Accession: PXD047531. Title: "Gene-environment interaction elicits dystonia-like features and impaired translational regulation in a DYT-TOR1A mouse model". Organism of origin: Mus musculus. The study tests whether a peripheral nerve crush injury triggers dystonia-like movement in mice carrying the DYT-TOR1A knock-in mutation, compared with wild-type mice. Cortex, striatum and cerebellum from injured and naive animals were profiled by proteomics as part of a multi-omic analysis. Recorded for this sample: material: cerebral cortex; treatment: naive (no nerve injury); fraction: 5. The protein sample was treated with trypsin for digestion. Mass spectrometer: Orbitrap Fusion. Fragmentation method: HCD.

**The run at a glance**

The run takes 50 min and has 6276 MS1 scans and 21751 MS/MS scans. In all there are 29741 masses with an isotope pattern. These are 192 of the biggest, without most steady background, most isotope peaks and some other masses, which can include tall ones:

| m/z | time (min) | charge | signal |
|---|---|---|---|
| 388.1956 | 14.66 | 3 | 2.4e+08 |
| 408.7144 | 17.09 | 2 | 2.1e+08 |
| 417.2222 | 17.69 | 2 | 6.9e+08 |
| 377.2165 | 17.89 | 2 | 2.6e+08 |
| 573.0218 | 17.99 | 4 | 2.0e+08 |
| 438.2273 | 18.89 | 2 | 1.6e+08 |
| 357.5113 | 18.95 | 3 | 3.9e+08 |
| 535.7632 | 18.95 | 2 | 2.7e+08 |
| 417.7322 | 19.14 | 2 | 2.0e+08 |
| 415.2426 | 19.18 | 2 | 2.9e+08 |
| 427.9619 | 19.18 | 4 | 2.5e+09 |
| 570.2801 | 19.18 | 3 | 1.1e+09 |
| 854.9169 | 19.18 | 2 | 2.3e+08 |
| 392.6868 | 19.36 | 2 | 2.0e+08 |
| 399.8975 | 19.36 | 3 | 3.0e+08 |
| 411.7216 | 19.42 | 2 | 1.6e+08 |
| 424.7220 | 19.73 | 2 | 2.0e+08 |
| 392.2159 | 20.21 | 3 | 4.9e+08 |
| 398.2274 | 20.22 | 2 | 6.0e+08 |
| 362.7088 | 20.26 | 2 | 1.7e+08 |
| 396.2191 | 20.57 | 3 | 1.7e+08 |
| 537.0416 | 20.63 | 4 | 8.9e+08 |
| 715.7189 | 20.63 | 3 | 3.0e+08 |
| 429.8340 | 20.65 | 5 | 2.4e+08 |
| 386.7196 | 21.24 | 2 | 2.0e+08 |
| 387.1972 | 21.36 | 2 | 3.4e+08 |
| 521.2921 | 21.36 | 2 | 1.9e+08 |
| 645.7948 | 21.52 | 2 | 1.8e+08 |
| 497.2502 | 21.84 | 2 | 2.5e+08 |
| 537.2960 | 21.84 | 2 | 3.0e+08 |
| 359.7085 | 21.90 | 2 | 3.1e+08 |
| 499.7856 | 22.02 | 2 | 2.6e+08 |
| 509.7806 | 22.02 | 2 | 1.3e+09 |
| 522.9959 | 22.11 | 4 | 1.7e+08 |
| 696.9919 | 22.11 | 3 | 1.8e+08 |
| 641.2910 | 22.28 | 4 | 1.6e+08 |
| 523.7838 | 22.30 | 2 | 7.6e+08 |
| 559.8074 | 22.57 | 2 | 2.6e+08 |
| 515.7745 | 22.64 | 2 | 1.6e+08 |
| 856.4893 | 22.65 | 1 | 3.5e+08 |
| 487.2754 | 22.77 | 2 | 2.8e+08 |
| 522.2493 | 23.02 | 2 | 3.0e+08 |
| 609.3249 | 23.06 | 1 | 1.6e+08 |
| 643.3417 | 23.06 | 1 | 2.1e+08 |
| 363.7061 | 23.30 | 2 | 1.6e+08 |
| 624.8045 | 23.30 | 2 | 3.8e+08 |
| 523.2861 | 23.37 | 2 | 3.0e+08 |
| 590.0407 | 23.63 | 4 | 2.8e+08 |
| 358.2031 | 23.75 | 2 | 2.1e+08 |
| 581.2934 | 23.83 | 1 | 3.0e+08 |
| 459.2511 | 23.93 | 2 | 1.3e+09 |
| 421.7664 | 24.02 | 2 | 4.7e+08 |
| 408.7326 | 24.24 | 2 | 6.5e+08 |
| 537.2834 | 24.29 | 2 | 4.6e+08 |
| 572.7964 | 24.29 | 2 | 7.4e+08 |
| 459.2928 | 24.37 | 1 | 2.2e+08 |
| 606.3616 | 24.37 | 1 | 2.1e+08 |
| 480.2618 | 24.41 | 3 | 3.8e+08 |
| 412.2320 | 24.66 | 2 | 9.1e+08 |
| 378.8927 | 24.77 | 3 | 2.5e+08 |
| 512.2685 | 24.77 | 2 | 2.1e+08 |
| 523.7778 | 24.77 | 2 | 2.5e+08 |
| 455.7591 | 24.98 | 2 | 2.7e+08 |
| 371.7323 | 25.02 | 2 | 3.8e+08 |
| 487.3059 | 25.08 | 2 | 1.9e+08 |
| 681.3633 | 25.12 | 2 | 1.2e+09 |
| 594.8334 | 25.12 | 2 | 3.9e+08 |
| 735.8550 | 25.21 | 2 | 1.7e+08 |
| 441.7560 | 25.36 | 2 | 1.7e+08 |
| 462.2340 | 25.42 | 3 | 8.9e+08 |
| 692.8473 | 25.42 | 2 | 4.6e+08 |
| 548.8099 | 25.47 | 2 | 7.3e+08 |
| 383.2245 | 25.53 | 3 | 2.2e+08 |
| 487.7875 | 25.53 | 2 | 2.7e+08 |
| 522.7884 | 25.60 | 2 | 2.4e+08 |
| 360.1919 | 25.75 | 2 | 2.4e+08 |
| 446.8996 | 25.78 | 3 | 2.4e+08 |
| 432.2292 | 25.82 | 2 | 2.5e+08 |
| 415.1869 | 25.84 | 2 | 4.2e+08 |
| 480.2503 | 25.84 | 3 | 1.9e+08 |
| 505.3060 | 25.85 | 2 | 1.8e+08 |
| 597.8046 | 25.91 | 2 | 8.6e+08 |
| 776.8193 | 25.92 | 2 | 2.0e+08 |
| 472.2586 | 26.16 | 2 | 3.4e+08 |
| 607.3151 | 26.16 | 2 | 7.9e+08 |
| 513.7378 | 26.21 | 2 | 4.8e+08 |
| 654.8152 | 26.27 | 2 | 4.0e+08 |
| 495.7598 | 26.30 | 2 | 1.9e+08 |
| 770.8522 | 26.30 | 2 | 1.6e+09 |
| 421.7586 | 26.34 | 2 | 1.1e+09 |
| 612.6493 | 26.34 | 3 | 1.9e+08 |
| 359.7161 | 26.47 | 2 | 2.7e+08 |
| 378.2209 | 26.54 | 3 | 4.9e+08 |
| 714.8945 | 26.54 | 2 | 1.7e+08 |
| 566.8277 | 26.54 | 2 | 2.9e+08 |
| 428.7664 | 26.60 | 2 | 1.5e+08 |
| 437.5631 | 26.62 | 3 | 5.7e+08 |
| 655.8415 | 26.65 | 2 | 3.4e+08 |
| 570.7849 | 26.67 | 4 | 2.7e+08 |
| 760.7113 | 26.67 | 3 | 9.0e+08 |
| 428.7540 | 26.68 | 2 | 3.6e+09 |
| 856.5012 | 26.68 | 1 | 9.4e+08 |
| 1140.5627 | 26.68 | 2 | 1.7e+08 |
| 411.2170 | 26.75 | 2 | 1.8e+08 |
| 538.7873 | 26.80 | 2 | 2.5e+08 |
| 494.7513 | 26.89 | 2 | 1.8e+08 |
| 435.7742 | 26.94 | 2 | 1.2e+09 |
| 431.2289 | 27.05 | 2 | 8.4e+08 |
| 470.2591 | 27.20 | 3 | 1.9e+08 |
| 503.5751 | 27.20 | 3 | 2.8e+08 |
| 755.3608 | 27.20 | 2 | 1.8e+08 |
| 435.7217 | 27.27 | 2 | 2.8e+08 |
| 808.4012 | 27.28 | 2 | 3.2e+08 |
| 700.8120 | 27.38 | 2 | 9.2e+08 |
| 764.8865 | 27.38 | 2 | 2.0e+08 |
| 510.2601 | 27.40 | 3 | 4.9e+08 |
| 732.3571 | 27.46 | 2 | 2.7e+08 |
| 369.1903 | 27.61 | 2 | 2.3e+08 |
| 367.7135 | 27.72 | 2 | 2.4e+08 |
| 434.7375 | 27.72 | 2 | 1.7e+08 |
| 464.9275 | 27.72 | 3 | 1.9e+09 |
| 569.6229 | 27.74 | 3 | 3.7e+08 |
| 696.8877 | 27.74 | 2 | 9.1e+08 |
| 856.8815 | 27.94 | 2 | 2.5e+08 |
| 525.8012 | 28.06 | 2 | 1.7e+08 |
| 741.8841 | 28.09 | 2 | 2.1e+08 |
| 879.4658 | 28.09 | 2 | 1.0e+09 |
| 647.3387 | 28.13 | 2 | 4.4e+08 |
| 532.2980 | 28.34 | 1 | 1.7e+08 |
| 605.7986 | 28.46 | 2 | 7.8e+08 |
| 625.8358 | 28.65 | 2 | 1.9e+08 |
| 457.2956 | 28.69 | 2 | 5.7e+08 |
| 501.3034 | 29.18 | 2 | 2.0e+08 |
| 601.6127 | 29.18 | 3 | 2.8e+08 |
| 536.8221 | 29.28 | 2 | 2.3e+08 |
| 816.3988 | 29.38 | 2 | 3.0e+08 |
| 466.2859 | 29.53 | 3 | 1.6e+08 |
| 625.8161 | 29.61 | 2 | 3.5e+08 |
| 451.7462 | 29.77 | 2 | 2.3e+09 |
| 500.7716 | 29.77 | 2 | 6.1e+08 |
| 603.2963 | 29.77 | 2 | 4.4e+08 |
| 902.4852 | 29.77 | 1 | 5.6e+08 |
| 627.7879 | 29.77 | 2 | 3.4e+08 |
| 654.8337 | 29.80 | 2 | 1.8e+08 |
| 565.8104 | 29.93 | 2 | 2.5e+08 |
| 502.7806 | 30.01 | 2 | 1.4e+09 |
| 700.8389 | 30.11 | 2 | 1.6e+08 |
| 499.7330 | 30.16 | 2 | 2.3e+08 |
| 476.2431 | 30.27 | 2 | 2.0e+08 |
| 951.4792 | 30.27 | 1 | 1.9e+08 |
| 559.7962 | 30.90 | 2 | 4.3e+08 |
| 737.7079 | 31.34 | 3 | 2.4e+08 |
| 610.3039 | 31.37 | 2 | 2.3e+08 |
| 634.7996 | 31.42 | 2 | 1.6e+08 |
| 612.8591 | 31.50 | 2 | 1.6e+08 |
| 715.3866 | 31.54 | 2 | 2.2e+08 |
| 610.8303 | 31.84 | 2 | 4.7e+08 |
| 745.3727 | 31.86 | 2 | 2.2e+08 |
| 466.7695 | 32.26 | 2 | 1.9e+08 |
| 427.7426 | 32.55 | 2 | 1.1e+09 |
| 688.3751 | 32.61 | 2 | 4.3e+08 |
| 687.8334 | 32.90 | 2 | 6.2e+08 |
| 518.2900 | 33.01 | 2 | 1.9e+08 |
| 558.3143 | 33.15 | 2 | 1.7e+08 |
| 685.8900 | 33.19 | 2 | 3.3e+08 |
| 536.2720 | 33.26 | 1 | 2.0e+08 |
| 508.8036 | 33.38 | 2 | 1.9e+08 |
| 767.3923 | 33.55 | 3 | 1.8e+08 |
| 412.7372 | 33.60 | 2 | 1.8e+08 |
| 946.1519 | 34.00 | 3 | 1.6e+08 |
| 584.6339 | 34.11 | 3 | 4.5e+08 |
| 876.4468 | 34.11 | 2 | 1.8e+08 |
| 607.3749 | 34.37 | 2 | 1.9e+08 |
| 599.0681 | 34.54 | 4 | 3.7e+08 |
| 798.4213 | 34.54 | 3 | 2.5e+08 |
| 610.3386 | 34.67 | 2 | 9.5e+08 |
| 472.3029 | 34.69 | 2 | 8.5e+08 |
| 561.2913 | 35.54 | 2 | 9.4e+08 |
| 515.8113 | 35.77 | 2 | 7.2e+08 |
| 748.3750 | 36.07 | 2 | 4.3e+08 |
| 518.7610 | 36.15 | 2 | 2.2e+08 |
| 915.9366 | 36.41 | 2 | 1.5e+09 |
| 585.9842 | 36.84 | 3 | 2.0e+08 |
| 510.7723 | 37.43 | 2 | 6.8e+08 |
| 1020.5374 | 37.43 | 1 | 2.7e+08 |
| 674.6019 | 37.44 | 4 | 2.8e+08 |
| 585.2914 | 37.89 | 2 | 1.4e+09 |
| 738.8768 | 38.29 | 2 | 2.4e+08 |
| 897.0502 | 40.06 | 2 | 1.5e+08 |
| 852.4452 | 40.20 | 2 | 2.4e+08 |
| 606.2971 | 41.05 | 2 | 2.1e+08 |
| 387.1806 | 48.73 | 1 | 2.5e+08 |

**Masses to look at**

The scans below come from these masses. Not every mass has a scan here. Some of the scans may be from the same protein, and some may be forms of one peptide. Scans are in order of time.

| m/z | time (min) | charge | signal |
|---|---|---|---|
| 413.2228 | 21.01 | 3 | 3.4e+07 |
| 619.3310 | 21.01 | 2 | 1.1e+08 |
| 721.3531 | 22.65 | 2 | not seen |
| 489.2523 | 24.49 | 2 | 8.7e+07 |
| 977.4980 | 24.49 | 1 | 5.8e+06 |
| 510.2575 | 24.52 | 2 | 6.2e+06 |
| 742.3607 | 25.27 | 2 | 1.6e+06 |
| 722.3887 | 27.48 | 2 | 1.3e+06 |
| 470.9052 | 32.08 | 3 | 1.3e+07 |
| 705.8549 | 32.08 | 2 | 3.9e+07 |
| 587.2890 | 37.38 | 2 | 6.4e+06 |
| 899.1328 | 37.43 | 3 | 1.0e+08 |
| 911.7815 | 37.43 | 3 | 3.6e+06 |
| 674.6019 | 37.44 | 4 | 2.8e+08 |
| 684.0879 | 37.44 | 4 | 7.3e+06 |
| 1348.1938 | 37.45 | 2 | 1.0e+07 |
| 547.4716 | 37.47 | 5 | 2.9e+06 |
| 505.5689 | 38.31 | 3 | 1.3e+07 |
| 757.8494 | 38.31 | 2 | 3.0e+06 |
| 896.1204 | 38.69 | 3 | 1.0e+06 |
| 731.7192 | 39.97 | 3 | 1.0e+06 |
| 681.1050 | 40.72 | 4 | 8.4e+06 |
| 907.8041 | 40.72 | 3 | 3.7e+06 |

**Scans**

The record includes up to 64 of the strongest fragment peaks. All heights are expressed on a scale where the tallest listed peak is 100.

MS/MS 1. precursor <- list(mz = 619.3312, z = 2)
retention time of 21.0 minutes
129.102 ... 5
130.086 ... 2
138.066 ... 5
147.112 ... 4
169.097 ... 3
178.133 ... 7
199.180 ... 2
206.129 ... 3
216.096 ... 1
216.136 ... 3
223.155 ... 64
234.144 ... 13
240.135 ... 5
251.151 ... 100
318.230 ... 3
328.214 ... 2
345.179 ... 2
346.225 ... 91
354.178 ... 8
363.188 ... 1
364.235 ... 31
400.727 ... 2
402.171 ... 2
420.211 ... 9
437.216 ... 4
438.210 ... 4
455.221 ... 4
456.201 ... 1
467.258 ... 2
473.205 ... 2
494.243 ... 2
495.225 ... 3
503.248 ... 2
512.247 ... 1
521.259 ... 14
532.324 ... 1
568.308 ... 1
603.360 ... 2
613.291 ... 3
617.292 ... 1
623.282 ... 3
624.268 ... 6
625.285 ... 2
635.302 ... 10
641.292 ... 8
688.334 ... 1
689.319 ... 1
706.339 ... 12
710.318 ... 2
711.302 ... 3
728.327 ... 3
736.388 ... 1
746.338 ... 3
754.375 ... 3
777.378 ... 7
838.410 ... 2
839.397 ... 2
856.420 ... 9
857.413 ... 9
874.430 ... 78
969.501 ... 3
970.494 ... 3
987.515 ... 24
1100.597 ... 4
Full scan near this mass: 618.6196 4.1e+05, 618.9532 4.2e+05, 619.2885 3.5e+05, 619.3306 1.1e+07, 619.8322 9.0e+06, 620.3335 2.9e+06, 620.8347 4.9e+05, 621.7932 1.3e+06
Best hit: HLIPAANTGESK
Estimated confidence: almost certain
Peak annotations:
129.102 → y1-H2O
130.086 → y1-NH3
147.112 → y1
169.097 → internal-PA
216.096 → internal-NT
216.136 → y2-H2O
223.155 → a2
234.144 → y2
240.135 → internal-PAA
251.151 → b2
345.179 → y3-H2O
346.225 → b3-H2O
354.178 → internal-PAAN
363.188 → y3
364.235 → b3
400.727 → b8-H2O^2+
420.211 → y4
503.248 → y5-H2O
512.247 → internal-PAANTG
521.259 → y5
532.324 → b5
603.360 → b6
617.292 → y6-H2O
635.302 → y6
688.334 → y7-H2O
706.339 → y7
777.378 → y8
856.420 → y9-H2O
874.430 → y9
969.501 → y10-H2O
970.494 → y10-NH3
987.515 → y10
1100.597 → y11

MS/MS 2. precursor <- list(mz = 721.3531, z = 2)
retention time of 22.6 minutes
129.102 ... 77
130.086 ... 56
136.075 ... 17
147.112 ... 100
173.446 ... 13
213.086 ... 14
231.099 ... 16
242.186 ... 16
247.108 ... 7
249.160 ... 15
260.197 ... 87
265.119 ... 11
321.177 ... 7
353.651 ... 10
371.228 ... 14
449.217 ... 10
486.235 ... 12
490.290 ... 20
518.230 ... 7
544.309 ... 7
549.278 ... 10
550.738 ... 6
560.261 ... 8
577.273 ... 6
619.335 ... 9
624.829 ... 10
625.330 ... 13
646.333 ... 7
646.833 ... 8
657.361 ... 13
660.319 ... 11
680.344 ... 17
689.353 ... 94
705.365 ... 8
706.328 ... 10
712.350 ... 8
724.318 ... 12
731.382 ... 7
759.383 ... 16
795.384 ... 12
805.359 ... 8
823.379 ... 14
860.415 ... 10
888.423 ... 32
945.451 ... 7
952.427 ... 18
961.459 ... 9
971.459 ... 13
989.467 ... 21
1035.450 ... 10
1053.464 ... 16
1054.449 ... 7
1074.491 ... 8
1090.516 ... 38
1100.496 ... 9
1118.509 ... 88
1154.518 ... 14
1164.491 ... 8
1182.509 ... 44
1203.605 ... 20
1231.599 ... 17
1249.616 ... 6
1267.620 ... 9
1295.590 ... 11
Best hit: EYRQM(ox)VETELK
Estimated confidence: almost certain
Peak annotations:
129.102 → y1-H2O
130.086 → y1-NH3
136.075 → imm. Y
147.112 → y1
213.086 → internal-ET-H2O
231.099 → internal-ET
242.186 → y2-H2O
260.197 → y2
265.119 → a2
353.651 → b5-H2O^2+
371.228 → y3-H2O
449.217 → b3
490.290 → y4
518.230 → b8-H2O^2+
549.278 → a4
577.273 → b4
619.335 → y5
689.353 → parent-CH4SO^2+
712.350 → parent-H2O^2+
724.318 → b5
759.383 → b6-CH4SO
795.384 → a6
805.359 → b6-H2O
823.379 → b6
888.423 → b7-CH4SO
952.427 → b7
989.467 → b8-CH4SO
1035.450 → b8-H2O
1053.464 → b8
1118.509 → b9-CH4SO
1154.518 → a9
1164.491 → b9-H2O
1182.509 → b9
1231.599 → b10-CH4SO
1295.590 → b10

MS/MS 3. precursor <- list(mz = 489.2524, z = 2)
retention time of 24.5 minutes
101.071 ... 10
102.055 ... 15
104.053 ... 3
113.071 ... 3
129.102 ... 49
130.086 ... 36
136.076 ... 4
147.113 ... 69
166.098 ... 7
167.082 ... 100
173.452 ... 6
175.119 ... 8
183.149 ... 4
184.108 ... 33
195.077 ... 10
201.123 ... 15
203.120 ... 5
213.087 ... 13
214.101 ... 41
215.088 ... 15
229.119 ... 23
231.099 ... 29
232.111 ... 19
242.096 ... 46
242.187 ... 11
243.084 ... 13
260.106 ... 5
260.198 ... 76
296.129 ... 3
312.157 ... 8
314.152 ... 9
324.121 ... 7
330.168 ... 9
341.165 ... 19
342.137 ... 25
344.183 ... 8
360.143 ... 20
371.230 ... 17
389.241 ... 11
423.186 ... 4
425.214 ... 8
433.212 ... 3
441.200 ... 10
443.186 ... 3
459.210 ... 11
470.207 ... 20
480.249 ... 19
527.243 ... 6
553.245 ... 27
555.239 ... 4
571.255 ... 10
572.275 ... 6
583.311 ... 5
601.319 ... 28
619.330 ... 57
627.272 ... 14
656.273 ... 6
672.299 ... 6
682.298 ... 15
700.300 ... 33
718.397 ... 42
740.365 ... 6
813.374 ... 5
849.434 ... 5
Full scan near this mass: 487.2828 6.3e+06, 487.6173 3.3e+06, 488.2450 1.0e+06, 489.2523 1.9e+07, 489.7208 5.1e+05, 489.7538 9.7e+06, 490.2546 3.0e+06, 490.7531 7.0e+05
Against scan 2, this peptide measures about 464.20 Da lighter. Recurring here: that scan's y1, y2 and y5.
Best hit: QMVETELK
Estimated confidence: almost certain
Peak annotations:
101.071 → a1
102.055 → imm. E
104.053 → imm. M
129.102 → y1-H2O
130.086 → y1-NH3
147.113 → y1
201.123 → internal-VE-CO
213.087 → internal-ET-H2O
229.119 → internal-VE
231.099 → internal-ET
232.111 → a2
242.096 → b2-H2O
242.187 → y2-H2O
243.084 → b2-NH3
260.106 → b2
260.198 → y2
312.157 → internal-VET-H2O
330.168 → internal-VET
341.165 → b3-H2O
344.183 → internal-TEL
360.143 → internal-ETE
371.230 → y3-H2O
389.241 → y3
459.210 → internal-VETE
470.207 → b4-H2O
480.249 → parent-H2O^2+
571.255 → b5-H2O
601.319 → y5-H2O
619.330 → y5
700.300 → b6-H2O
718.397 → y6
813.374 → b7-H2O
849.434 → y7

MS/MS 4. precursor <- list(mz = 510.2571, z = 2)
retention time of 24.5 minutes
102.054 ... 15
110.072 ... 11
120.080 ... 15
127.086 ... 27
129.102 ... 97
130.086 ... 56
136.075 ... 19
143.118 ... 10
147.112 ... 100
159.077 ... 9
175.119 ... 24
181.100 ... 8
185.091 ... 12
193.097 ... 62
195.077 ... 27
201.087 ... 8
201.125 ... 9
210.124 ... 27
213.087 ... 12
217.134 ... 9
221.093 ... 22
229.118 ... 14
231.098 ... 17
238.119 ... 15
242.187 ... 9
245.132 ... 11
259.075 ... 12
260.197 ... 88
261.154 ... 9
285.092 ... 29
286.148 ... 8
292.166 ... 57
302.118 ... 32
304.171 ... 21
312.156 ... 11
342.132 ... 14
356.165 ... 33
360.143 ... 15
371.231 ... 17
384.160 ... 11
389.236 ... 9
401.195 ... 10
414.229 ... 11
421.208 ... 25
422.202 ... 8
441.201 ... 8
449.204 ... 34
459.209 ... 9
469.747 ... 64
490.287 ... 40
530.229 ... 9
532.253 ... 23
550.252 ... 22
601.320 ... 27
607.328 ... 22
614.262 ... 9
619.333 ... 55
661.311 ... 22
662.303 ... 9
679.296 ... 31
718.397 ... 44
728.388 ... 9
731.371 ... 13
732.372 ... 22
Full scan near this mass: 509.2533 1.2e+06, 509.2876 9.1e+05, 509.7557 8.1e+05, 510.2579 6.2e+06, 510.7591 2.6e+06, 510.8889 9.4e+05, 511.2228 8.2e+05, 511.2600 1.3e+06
Compared with scan 3, the neutral mass is about 42.01 Da heavier. Recurring here: scan 3's y1, y2, y3, y5 and y6. Shifted by that mass: scan 3's b2 to 302.118.
Best hit: (+26)-QM(ox)VETELK
Estimated confidence: highly likely
Peak annotations:
102.054 → imm. E
127.086 → a1
129.102 → y1-H2O
130.086 → y1-NH3
147.112 → y1
238.119 → b2-CH4SO
242.187 → y2-H2O
260.197 → y2
285.092 → b2-NH3
302.118 → b2
342.132 → internal-ETE-H2O
360.143 → internal-ETE
371.231 → y3-H2O
384.160 → b3-NH3
389.236 → y3
459.209 → internal-VETE
490.287 → y4
530.229 → b4
601.320 → y5-H2O
619.333 → y5
718.397 → y6

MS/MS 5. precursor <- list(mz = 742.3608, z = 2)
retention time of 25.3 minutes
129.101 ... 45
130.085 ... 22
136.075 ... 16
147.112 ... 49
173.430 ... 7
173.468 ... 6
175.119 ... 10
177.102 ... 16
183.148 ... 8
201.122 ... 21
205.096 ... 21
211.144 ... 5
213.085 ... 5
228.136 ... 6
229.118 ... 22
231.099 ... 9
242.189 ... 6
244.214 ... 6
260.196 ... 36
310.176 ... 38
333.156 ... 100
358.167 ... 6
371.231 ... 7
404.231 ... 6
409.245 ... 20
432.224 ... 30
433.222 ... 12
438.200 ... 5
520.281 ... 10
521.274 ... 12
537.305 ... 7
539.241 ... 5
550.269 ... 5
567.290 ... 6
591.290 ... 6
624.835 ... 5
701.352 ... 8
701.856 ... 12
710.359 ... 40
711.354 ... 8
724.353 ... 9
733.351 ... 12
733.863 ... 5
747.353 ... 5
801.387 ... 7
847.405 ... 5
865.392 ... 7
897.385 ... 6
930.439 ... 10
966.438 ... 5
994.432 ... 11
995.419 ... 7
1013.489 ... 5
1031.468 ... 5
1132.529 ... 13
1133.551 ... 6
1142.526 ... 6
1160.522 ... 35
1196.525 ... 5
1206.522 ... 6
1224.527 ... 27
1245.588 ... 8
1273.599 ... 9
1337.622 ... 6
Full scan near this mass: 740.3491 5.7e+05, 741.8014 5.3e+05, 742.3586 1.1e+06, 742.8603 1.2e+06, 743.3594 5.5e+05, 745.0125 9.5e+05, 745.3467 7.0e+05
Best hit: (ac)-EYRQM(ox)VETELK
Estimated confidence: about even
Peak annotations:
129.101 → y1-H2O
130.085 → y1-NH3
136.075 → imm. Y
147.112 → y1
242.189 → y2-H2O
260.196 → y2
371.231 → y3-H2O
433.222 → y7^2+
539.241 → b8-H2O^2+
710.359 → parent-CH4SO^2+
733.351 → parent-H2O^2+
801.387 → b6-CH4SO
865.392 → b6
930.439 → b7-CH4SO
966.438 → a7
994.432 → b7
1160.522 → b9-CH4SO
1196.525 → a9
1206.522 → b9-H2O
1224.527 → b9
1337.622 → b10

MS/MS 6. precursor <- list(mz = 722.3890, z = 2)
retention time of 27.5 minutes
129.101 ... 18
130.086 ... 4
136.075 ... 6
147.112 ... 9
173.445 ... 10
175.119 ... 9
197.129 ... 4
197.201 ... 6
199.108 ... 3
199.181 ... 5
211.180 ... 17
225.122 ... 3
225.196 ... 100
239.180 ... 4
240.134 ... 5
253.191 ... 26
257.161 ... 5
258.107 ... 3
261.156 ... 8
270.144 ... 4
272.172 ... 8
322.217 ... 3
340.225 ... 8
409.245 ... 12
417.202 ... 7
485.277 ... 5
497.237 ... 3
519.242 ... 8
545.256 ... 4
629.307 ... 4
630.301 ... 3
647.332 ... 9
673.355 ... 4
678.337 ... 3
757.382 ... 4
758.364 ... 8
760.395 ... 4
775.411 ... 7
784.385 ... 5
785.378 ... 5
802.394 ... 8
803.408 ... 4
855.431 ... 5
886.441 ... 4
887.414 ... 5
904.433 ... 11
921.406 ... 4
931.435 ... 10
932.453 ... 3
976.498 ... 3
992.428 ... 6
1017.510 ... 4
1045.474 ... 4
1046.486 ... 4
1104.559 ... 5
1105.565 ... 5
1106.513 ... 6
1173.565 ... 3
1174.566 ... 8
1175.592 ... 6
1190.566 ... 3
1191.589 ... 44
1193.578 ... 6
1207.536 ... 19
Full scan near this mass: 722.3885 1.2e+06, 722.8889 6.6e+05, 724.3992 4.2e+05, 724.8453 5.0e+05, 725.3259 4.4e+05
Best hit: (+26)-IISSIEQKEENK
Estimated confidence: more likely than not
Peak annotations:
129.101 → y1-H2O
130.086 → y1-NH3
147.112 → y1
225.196 → a2
253.191 → b2
257.161 → internal-QK
258.107 → internal-EQ
261.156 → y2
322.217 → b3-H2O
340.225 → b3
409.245 → b4-H2O
519.242 → y4
630.301 → y5-NH3
647.332 → y5
757.382 → y6-H2O
758.364 → y6-NH3
886.441 → y7-H2O
887.414 → y7-NH3
904.433 → y7
1017.510 → y8
1104.559 → y9
1105.565 → y9 iso1
1173.565 → y10-H2O
1174.566 → y10-NH3
1191.589 → y10

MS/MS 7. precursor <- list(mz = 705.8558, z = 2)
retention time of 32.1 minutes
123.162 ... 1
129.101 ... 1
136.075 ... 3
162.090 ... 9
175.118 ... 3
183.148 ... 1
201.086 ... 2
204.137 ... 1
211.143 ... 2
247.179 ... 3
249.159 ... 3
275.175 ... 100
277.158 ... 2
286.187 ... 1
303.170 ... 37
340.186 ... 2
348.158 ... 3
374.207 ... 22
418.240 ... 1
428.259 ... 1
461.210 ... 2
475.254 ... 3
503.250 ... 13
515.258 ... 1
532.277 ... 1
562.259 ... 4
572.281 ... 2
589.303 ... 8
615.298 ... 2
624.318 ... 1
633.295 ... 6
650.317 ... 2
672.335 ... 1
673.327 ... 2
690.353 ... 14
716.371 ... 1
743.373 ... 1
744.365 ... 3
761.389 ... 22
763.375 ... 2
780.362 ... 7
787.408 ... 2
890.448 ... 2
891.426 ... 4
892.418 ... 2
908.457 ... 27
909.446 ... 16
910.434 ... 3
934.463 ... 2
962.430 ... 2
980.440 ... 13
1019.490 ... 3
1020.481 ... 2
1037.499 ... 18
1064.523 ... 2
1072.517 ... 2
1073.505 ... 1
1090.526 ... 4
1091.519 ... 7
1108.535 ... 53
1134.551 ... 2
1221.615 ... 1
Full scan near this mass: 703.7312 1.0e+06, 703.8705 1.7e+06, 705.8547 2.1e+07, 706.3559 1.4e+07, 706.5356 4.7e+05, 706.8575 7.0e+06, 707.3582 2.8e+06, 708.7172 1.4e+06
Best hit: (+26)-YLAEFATGNDRK
Estimated confidence: highly likely
Peak annotations:
129.101 → y1-H2O
136.075 → imm. Y
162.090 → a1
201.086 → internal-AE
275.175 → a2
286.187 → y2-NH3
303.170 → b2
348.158 → internal-AEF
374.207 → b3
418.240 → y3
475.254 → a4
503.250 → b4
515.258 → y4-NH3
572.281 → y5-NH3
589.303 → y5
650.317 → b5
672.335 → y6-H2O
673.327 → y6-NH3
690.353 → y6
743.373 → y7-H2O
744.365 → y7-NH3
761.389 → y7
890.448 → y8-H2O
891.426 → y8-NH3
908.457 → y8
1019.490 → y9-H2O
1020.481 → y9-NH3
1037.499 → y9
1090.526 → y10-H2O
1091.519 → y10-NH3
1108.535 → y10
1221.615 → y11

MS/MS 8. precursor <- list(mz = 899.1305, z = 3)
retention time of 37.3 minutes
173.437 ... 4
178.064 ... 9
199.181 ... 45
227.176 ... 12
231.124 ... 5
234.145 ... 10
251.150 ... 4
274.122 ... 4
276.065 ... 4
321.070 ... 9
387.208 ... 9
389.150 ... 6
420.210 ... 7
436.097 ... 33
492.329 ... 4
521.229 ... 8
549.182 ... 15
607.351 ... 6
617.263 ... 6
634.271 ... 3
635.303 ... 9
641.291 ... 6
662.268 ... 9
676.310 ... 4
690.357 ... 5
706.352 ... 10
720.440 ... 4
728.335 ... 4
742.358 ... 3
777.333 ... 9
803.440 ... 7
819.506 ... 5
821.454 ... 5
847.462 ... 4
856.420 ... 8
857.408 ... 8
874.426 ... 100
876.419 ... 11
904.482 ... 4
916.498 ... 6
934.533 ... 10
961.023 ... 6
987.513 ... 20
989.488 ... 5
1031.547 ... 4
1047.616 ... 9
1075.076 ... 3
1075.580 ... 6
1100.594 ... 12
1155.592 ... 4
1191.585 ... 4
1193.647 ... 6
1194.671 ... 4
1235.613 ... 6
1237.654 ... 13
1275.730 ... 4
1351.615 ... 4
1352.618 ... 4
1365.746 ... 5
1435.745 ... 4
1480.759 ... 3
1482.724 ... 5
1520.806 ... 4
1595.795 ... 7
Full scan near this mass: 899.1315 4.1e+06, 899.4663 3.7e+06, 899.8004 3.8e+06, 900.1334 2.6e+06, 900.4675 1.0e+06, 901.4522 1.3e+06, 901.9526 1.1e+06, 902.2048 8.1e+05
Against scan 1, the neutral mass is about 1457.72 Da heavier. Recurring here: scan 1's y2, y4, y6, y9, y10 and y11.
Best hit: LIC(cam)C(cam)DILDVLDKHLIPAANTGESK
Estimated confidence: almost certain
Peak annotations:
199.181 → a2
227.176 → b2
234.145 → y2
251.150 → internal-HL
274.122 → internal-IC(cam)
276.065 → internal-C(cam)D
321.070 → internal-C(cam)C(cam)
387.208 → b3
389.150 → internal-C(cam)DI
420.210 → y4
436.097 → internal-C(cam)C(cam)D
492.329 → internal-KHLI
549.182 → internal-IC(cam)C(cam)D
634.271 → a5
635.303 → y6
662.268 → b5
856.420 → y9-H2O
857.408 → y9-NH3
874.426 → y9
904.482 → y17^2+
961.023 → y18^2+
987.513 → y10
1075.076 → y20^2+
1075.580 → y20^2+ iso1
1100.594 → y11
1237.654 → y12
1365.746 → y13
1595.795 → b13

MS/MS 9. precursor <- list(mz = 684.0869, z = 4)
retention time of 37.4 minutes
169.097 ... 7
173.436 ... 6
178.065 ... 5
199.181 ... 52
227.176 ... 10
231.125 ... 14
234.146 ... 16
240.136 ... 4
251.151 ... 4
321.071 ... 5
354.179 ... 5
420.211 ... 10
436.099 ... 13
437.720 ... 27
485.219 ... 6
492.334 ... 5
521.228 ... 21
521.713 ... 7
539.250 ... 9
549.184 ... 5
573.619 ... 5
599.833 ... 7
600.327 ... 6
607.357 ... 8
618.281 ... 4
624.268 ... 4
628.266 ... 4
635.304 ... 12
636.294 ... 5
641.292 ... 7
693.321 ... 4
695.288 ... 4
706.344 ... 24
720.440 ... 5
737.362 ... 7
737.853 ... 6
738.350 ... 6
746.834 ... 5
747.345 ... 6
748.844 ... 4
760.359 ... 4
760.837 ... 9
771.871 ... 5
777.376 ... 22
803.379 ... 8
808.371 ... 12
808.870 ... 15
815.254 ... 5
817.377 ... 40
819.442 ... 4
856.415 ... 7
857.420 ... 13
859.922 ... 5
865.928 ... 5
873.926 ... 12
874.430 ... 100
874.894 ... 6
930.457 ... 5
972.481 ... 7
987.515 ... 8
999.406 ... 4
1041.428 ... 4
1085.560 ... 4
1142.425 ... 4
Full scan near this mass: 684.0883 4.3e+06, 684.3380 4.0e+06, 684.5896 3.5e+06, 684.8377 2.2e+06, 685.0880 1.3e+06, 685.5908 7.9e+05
Against scan 8, this peptide measures about 37.95 Da heavier. The peaks in common include scan 8's b2, y2, y4, y6, y9 and y10.
Best hit: LIC(cam)C(cam)DILDVLDKHLIPAANTGESK and a calcium ion in place of two protons (+37.947 Da), position not fixed by the fragments
Estimated confidence: highly likely
Peak annotations:
169.097 → internal-PA
199.181 → a2
227.176 → b2
234.146 → y2
240.136 → internal-PAA
251.151 → internal-HL
321.071 → internal-C(cam)C(cam)
354.179 → internal-PAAN
420.211 → y4
436.099 → internal-C(cam)C(cam)D
437.720 → y9^2+
492.334 → internal-KHLI
549.184 → internal-IC(cam)C(cam)D
618.281 → y6-NH3
635.304 → y6
706.344 → y7
748.844 → b12^2+
760.359 → y8-NH3
777.376 → y8
808.371 → b13-H2O^2+
808.870 → b13-NH3^2+
817.377 → b13^2+
856.415 → y9-H2O
857.420 → y16-NH3^2+
873.926 → b14^2+
874.430 → y9
930.457 → b15^2+
987.515 → y10
1085.560 → y20-NH3^2+

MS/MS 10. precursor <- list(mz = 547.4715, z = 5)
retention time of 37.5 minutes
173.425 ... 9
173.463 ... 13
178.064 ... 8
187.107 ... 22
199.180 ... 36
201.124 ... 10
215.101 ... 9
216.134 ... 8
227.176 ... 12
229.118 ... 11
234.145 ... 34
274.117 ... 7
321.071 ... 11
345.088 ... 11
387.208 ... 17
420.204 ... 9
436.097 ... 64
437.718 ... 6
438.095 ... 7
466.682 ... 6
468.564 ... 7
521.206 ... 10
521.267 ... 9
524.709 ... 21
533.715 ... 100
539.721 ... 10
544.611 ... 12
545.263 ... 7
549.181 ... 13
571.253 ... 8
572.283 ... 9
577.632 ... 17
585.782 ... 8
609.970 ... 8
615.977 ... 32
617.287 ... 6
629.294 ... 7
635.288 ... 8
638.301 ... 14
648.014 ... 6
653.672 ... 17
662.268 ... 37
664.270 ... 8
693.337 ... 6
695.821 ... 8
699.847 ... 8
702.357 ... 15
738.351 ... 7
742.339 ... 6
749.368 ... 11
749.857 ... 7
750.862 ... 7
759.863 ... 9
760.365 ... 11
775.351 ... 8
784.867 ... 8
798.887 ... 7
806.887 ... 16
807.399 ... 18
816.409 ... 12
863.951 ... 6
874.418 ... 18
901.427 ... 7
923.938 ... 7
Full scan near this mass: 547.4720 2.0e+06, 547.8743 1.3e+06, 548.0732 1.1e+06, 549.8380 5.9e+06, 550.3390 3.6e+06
The same neutral mass and time as scan 9, whose b2, y2, y4, y9 and y9^2+ recur. So this is probably the same peptide, though this scan can't settle it alone.
Best hit: not identified

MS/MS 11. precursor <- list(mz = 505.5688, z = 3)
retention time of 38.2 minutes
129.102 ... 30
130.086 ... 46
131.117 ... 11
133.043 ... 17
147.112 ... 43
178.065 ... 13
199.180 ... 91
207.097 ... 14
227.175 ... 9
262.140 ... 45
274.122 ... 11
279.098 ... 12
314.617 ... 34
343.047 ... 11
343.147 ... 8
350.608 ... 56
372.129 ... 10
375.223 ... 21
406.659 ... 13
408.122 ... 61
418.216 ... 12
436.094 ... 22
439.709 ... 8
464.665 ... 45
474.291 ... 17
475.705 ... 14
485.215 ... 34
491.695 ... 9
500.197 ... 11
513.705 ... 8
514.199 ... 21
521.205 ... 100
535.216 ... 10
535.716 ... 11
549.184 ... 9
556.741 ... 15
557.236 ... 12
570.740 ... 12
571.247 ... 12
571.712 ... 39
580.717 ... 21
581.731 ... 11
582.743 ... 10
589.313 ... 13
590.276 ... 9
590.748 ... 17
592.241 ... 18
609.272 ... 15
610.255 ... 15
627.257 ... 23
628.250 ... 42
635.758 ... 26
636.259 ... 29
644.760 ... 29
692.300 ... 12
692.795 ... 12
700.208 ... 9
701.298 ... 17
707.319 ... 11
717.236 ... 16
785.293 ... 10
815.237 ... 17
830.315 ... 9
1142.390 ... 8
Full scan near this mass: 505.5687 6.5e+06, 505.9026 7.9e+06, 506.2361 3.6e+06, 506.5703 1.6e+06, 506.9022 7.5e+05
Best hit: LIC(cam)C(cam)DILDVLDK with a calcium ion in place of two protons (+37.947 Da); the site is not settled
Estimated confidence: highly likely
Peak annotations:
129.102 → y1-H2O
130.086 → y1-NH3
133.043 → imm. C(cam)
147.112 → y1
199.180 → a2
227.175 → b2
262.140 → y2
375.223 → y3
474.291 → y4
589.313 → y5
635.758 → y10-H2O^2+
636.259 → y10-NH3^2+
644.760 → y10^2+
692.300 → y11-H2O^2+
692.795 → y11-NH3^2+
700.208 → b5
701.298 → y11^2+

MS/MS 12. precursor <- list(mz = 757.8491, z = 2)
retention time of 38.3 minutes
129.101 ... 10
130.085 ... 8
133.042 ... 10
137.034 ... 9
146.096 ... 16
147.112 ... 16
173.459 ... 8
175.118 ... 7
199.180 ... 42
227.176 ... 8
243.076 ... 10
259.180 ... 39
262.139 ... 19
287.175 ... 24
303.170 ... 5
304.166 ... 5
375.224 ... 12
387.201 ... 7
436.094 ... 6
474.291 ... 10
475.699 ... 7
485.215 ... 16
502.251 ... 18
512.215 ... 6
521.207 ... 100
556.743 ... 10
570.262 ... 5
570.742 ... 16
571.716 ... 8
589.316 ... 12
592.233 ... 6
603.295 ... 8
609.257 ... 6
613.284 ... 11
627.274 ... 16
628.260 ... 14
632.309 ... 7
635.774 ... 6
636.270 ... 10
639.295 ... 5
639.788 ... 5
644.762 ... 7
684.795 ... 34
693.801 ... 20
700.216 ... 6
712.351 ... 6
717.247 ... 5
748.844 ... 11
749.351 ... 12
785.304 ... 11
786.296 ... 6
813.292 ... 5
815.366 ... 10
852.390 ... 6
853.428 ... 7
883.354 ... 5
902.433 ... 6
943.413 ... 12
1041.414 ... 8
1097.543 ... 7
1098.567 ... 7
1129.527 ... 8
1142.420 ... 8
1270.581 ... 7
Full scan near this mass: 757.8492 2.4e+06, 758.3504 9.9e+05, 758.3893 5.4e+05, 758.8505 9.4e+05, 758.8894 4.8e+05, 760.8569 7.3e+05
Same neutral mass as scan 11, in a different charge state and at about the same time. Recurring here: that scan's b2, b5, y1, y2, y3, y4, y5 and y10^2+.
Best hit: LIC(cam)C(cam)DILDVLDK, carrying a calcium ion in place of two protons (+37.947 Da) at an undetermined site
Estimated confidence: highly likely
Peak annotations:
129.101 → y1-H2O
130.085 → y1-NH3
133.042 → imm. C(cam)
147.112 → y1
199.180 → a2
227.176 → b2
262.139 → y2
375.224 → y3
387.201 → b3
474.291 → y4
589.316 → y5
644.762 → y10^2+
700.216 → b5
748.844 → parent-H2O^2+
749.351 → parent-H2O^2+ iso1
813.292 → b6
1041.414 → b8

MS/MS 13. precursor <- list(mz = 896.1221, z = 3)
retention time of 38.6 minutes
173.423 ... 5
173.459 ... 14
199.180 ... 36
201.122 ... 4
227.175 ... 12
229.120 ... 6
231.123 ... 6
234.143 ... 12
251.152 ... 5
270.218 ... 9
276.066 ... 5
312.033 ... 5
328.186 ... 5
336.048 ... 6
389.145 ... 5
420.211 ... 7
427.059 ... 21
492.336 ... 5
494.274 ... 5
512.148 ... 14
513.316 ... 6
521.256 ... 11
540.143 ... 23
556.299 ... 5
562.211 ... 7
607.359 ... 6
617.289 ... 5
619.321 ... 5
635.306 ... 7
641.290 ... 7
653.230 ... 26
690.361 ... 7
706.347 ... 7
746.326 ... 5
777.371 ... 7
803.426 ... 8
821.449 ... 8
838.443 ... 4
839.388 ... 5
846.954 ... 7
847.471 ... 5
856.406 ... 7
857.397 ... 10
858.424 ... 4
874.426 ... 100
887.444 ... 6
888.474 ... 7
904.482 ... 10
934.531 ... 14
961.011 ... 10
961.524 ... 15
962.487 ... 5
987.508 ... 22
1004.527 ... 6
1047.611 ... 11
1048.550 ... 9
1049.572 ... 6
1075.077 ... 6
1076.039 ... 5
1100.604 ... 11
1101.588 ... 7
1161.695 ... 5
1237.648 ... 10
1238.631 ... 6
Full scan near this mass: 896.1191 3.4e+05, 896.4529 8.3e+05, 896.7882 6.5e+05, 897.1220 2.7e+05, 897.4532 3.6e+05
Compared with scan 8, this peptide measures about 9.03 Da lighter. Shared peaks include scan 8's y6, y9, y10, y11, y12, y17^2+, y18^2+ and y20^2+. Shifted by that mass: that scan's b5 to 653.230.
Best hit: LIC(triox)C(cam)DILDVLDKHLIPAANTGESK
Estimated confidence: highly likely
Peak annotations:
199.180 → a2
201.122 → internal-DI-CO
227.175 → b2
229.120 → internal-DI
234.143 → y2
251.152 → internal-HL
276.066 → internal-C(cam)D
312.033 → internal-C(triox)C(cam)
328.186 → internal-LDV
420.211 → y4
427.059 → internal-C(triox)C(cam)D
494.274 → internal-LDKH
521.256 → y5
540.143 → internal-IC(triox)C(cam)D
617.289 → y6-H2O
619.321 → y12^2+
635.306 → y6
653.230 → b5
706.347 → y7
777.371 → y8
838.443 → y16-NH3^2+
846.954 → y16^2+
856.406 → y9-H2O
857.397 → y9-NH3
858.424 → y23^3+
874.426 → y9
904.482 → y17^2+
961.011 → y18^2+
987.508 → y10
1075.077 → y20^2+
1100.604 → y11
1237.648 → y12

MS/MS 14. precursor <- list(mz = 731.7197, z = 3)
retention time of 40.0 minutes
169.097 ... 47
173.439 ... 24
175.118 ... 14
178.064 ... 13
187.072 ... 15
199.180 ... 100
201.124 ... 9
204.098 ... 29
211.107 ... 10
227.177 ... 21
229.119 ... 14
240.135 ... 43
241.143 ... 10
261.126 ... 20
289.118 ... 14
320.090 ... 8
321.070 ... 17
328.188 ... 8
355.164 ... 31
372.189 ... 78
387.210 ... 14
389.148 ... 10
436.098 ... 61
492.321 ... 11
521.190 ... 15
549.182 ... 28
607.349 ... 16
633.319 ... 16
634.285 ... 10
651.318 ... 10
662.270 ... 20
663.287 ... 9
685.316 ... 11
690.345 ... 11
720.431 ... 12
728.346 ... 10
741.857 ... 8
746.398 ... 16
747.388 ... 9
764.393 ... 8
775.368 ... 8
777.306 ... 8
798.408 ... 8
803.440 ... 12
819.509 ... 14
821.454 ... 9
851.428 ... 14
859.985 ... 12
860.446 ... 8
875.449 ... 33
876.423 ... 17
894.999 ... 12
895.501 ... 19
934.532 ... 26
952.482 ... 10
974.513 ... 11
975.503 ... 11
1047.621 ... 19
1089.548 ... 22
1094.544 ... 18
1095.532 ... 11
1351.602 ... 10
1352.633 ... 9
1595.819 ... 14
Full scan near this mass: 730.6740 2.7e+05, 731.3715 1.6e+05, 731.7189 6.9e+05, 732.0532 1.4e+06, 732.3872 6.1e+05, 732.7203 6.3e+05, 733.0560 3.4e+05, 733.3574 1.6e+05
Compared with scan 8, this peptide measures about 502.23 Da lighter. Shared peaks include that scan's b2, b3, b5 and b13. Moved by the same mass: that scan's y9 to 372.189 (y4 here).
Best hit: LIC(cam)C(cam)DILDVLDKHLIPAAN
Estimated confidence: more likely than not
Peak annotations:
187.072 → y2-NH3
199.180 → a2
204.098 → y2
227.177 → b2
240.135 → internal-PAA
328.188 → internal-LDV
355.164 → y4-NH3
372.189 → y4
387.210 → b3
436.098 → internal-C(cam)C(cam)D
549.182 → internal-IC(cam)C(cam)D
662.270 → b5
775.368 → b6
798.408 → b13^2+
1595.819 → b13

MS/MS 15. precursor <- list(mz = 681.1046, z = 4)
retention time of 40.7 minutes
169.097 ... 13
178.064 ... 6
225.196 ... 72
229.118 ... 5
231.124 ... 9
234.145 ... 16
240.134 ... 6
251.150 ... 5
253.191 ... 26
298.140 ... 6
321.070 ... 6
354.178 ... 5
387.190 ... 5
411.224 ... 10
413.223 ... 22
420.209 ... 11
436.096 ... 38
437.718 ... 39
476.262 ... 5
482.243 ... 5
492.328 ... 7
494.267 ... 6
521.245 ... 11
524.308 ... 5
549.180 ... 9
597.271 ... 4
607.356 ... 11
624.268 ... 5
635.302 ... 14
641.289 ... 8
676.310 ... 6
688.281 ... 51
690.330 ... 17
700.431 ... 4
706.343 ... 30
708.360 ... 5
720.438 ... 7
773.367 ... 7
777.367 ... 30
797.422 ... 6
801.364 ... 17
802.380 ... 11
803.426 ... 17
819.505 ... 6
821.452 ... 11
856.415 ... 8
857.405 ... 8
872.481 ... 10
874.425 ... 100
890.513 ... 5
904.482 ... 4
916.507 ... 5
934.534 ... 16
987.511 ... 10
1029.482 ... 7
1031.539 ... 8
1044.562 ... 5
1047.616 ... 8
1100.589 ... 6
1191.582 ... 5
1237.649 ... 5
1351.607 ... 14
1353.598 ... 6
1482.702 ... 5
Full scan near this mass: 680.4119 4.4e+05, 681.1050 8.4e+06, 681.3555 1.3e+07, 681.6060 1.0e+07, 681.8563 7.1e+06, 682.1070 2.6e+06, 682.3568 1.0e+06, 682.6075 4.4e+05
Compared with scan 8, the neutral mass is about 26.02 Da heavier. The peaks in common include that scan's y2, y4, y6, y9, y10, y11, y12 and y17^2+. Shifted by that mass: that scan's b2 to 253.191, b3 to 413.223, b5 to 688.281.
Best hit: (+26)-LIC(cam)C(cam)DILDVLDKHLIPAANTGESK
Estimated confidence: highly likely
Peak annotations:
169.097 → internal-PA
225.196 → a2
229.118 → internal-DI
234.145 → y2
240.134 → internal-PAA
251.150 → internal-HL
253.191 → b2
321.070 → internal-C(cam)C(cam)
354.178 → internal-PAAN
413.223 → b3
420.209 → y4
436.096 → internal-C(cam)C(cam)D
437.718 → y9^2+
492.328 → internal-KHLI
494.267 → y10^2+
549.180 → internal-IC(cam)C(cam)D
635.302 → y6
688.281 → b5
706.343 → y7
773.367 → a6
777.367 → y8
797.422 → y15^2+
801.364 → b6
856.415 → y9-H2O
857.405 → y9-NH3
874.425 → y9
904.482 → y17^2+
987.511 → y10
1029.482 → b8
1100.589 → y11
1237.649 → y12

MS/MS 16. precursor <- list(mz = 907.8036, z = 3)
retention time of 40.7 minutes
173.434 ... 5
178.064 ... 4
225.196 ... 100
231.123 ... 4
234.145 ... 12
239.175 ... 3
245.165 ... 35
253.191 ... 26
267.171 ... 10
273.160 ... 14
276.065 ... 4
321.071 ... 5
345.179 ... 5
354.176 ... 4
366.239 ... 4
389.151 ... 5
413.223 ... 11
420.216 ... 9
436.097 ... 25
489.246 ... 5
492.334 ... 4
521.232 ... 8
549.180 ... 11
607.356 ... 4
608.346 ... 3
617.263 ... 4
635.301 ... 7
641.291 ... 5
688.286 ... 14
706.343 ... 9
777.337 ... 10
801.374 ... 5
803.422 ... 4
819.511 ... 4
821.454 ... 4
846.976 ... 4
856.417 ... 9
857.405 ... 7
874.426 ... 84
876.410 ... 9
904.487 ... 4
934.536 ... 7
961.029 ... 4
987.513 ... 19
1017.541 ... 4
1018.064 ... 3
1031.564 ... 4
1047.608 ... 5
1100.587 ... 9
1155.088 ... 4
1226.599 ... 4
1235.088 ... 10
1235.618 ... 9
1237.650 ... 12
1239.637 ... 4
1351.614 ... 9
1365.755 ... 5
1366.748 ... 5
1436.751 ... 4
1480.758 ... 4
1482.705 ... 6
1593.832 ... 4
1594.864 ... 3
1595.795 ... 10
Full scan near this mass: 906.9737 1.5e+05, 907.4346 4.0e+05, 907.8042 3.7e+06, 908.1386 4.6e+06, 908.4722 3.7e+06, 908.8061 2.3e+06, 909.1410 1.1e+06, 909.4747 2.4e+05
Same neutral mass as scan 15, in a different charge state and at about the same time. Shared peaks include that scan's y4, y6, y7, y9, y10, y11, y12 and y17^2+.
Best hit: (+26)-LIC(cam)C(cam)DILDVLDKHLIPAANTGESK
Estimated confidence: highly likely
Peak annotations:
225.196 → a2
234.145 → y2
253.191 → b2
276.065 → internal-C(cam)D
321.071 → internal-C(cam)C(cam)
345.179 → y3-H2O
354.176 → internal-PAAN
389.151 → internal-C(cam)DI
413.223 → b3
420.216 → y4
436.097 → internal-C(cam)C(cam)D
492.334 → internal-KHLI
549.180 → internal-IC(cam)C(cam)D
635.301 → y6
688.286 → b5
706.343 → y7
801.374 → b6
846.976 → y16^2+
856.417 → y9-H2O
857.405 → y9-NH3
874.426 → y9
904.487 → y17^2+
961.029 → y18^2+
987.513 → y10
1100.587 → y11
1155.088 → y21^2+
1226.599 → y22-NH3^2+
1235.088 → y22^2+
1235.618 → b22-H2O^2+
1237.650 → y12
1365.755 → y13
1366.748 → y13 iso1
1480.758 → y14
1593.832 → y15

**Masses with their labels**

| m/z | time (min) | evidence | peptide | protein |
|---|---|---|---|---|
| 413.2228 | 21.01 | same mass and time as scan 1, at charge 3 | HLIPAANTGESK | Ywhae |
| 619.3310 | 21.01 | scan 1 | HLIPAANTGESK | Ywhae |
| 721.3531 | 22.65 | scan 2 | EYRQM(ox)VETELK | Ywhae |
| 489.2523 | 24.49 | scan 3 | QMVETELK | Ywhae |
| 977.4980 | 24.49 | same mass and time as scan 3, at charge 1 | QMVETELK | Ywhae |
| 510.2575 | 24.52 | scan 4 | (+26)-QM(ox)VETELK | Ywhae |
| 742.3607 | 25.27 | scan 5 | (ac)-EYRQM(ox)VETELK (only a guess) | Ywhae, if the peptide is right |
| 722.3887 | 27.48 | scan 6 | (+26)-IISSIEQKEENK (uncertain) | Ywhae, if the peptide is right |
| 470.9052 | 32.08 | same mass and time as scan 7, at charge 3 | (+26)-YLAEFATGNDRK | Ywhae |
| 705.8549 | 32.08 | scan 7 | (+26)-YLAEFATGNDRK | Ywhae |
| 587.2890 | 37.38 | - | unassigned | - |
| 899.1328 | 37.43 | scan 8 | LIC(cam)C(cam)DILDVLDKHLIPAANTGESK | Ywhae |
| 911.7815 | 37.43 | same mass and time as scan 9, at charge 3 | LIC(cam)C(cam)DILDVLDKHLIPAANTGESK + a calcium ion in place of two protons (+37.947 Da) (site open) | Ywhae |
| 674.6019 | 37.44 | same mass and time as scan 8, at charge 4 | LIC(cam)C(cam)DILDVLDKHLIPAANTGESK | Ywhae |
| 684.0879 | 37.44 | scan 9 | LIC(cam)C(cam)DILDVLDKHLIPAANTGESK and a calcium ion in place of two protons (+37.947 Da), position not fixed by the fragments | Ywhae |
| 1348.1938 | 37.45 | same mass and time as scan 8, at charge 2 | LIC(cam)C(cam)DILDVLDKHLIPAANTGESK | Ywhae |
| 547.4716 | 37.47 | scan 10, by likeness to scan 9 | LIC(cam)C(cam)DILDVLDKHLIPAANTGESK plus a calcium ion in place of two protons (+37.947 Da), site not determined | Ywhae |
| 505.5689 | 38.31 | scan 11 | LIC(cam)C(cam)DILDVLDK plus a calcium ion in place of two protons (+37.947 Da), site not determined | Ywhae |
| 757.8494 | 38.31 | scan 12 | LIC(cam)C(cam)DILDVLDK and a calcium ion in place of two protons (+37.947 Da), position not fixed by the fragments | Ywhae |
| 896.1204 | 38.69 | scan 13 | LIC(triox)C(cam)DILDVLDKHLIPAANTGESK | Ywhae |
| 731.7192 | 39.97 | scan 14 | LIC(cam)C(cam)DILDVLDKHLIPAAN (uncertain) | Ywhae, if the peptide is right |
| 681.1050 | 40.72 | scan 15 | (+26)-LIC(cam)C(cam)DILDVLDKHLIPAANTGESK | Ywhae |
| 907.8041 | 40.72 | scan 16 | (+26)-LIC(cam)C(cam)DILDVLDKHLIPAANTGESK | Ywhae |

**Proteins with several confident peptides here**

- Scans 1, 2, 3, 4, 7, 8, 9, 11, 12, 13, 15 and 16: 6 peptides of 14-3-3 protein epsilon (Ywhae, P62259). These scans cover residues 84-118 and 131-142 of its 255 residues. Scans 5, 6 and 14 may belong here too.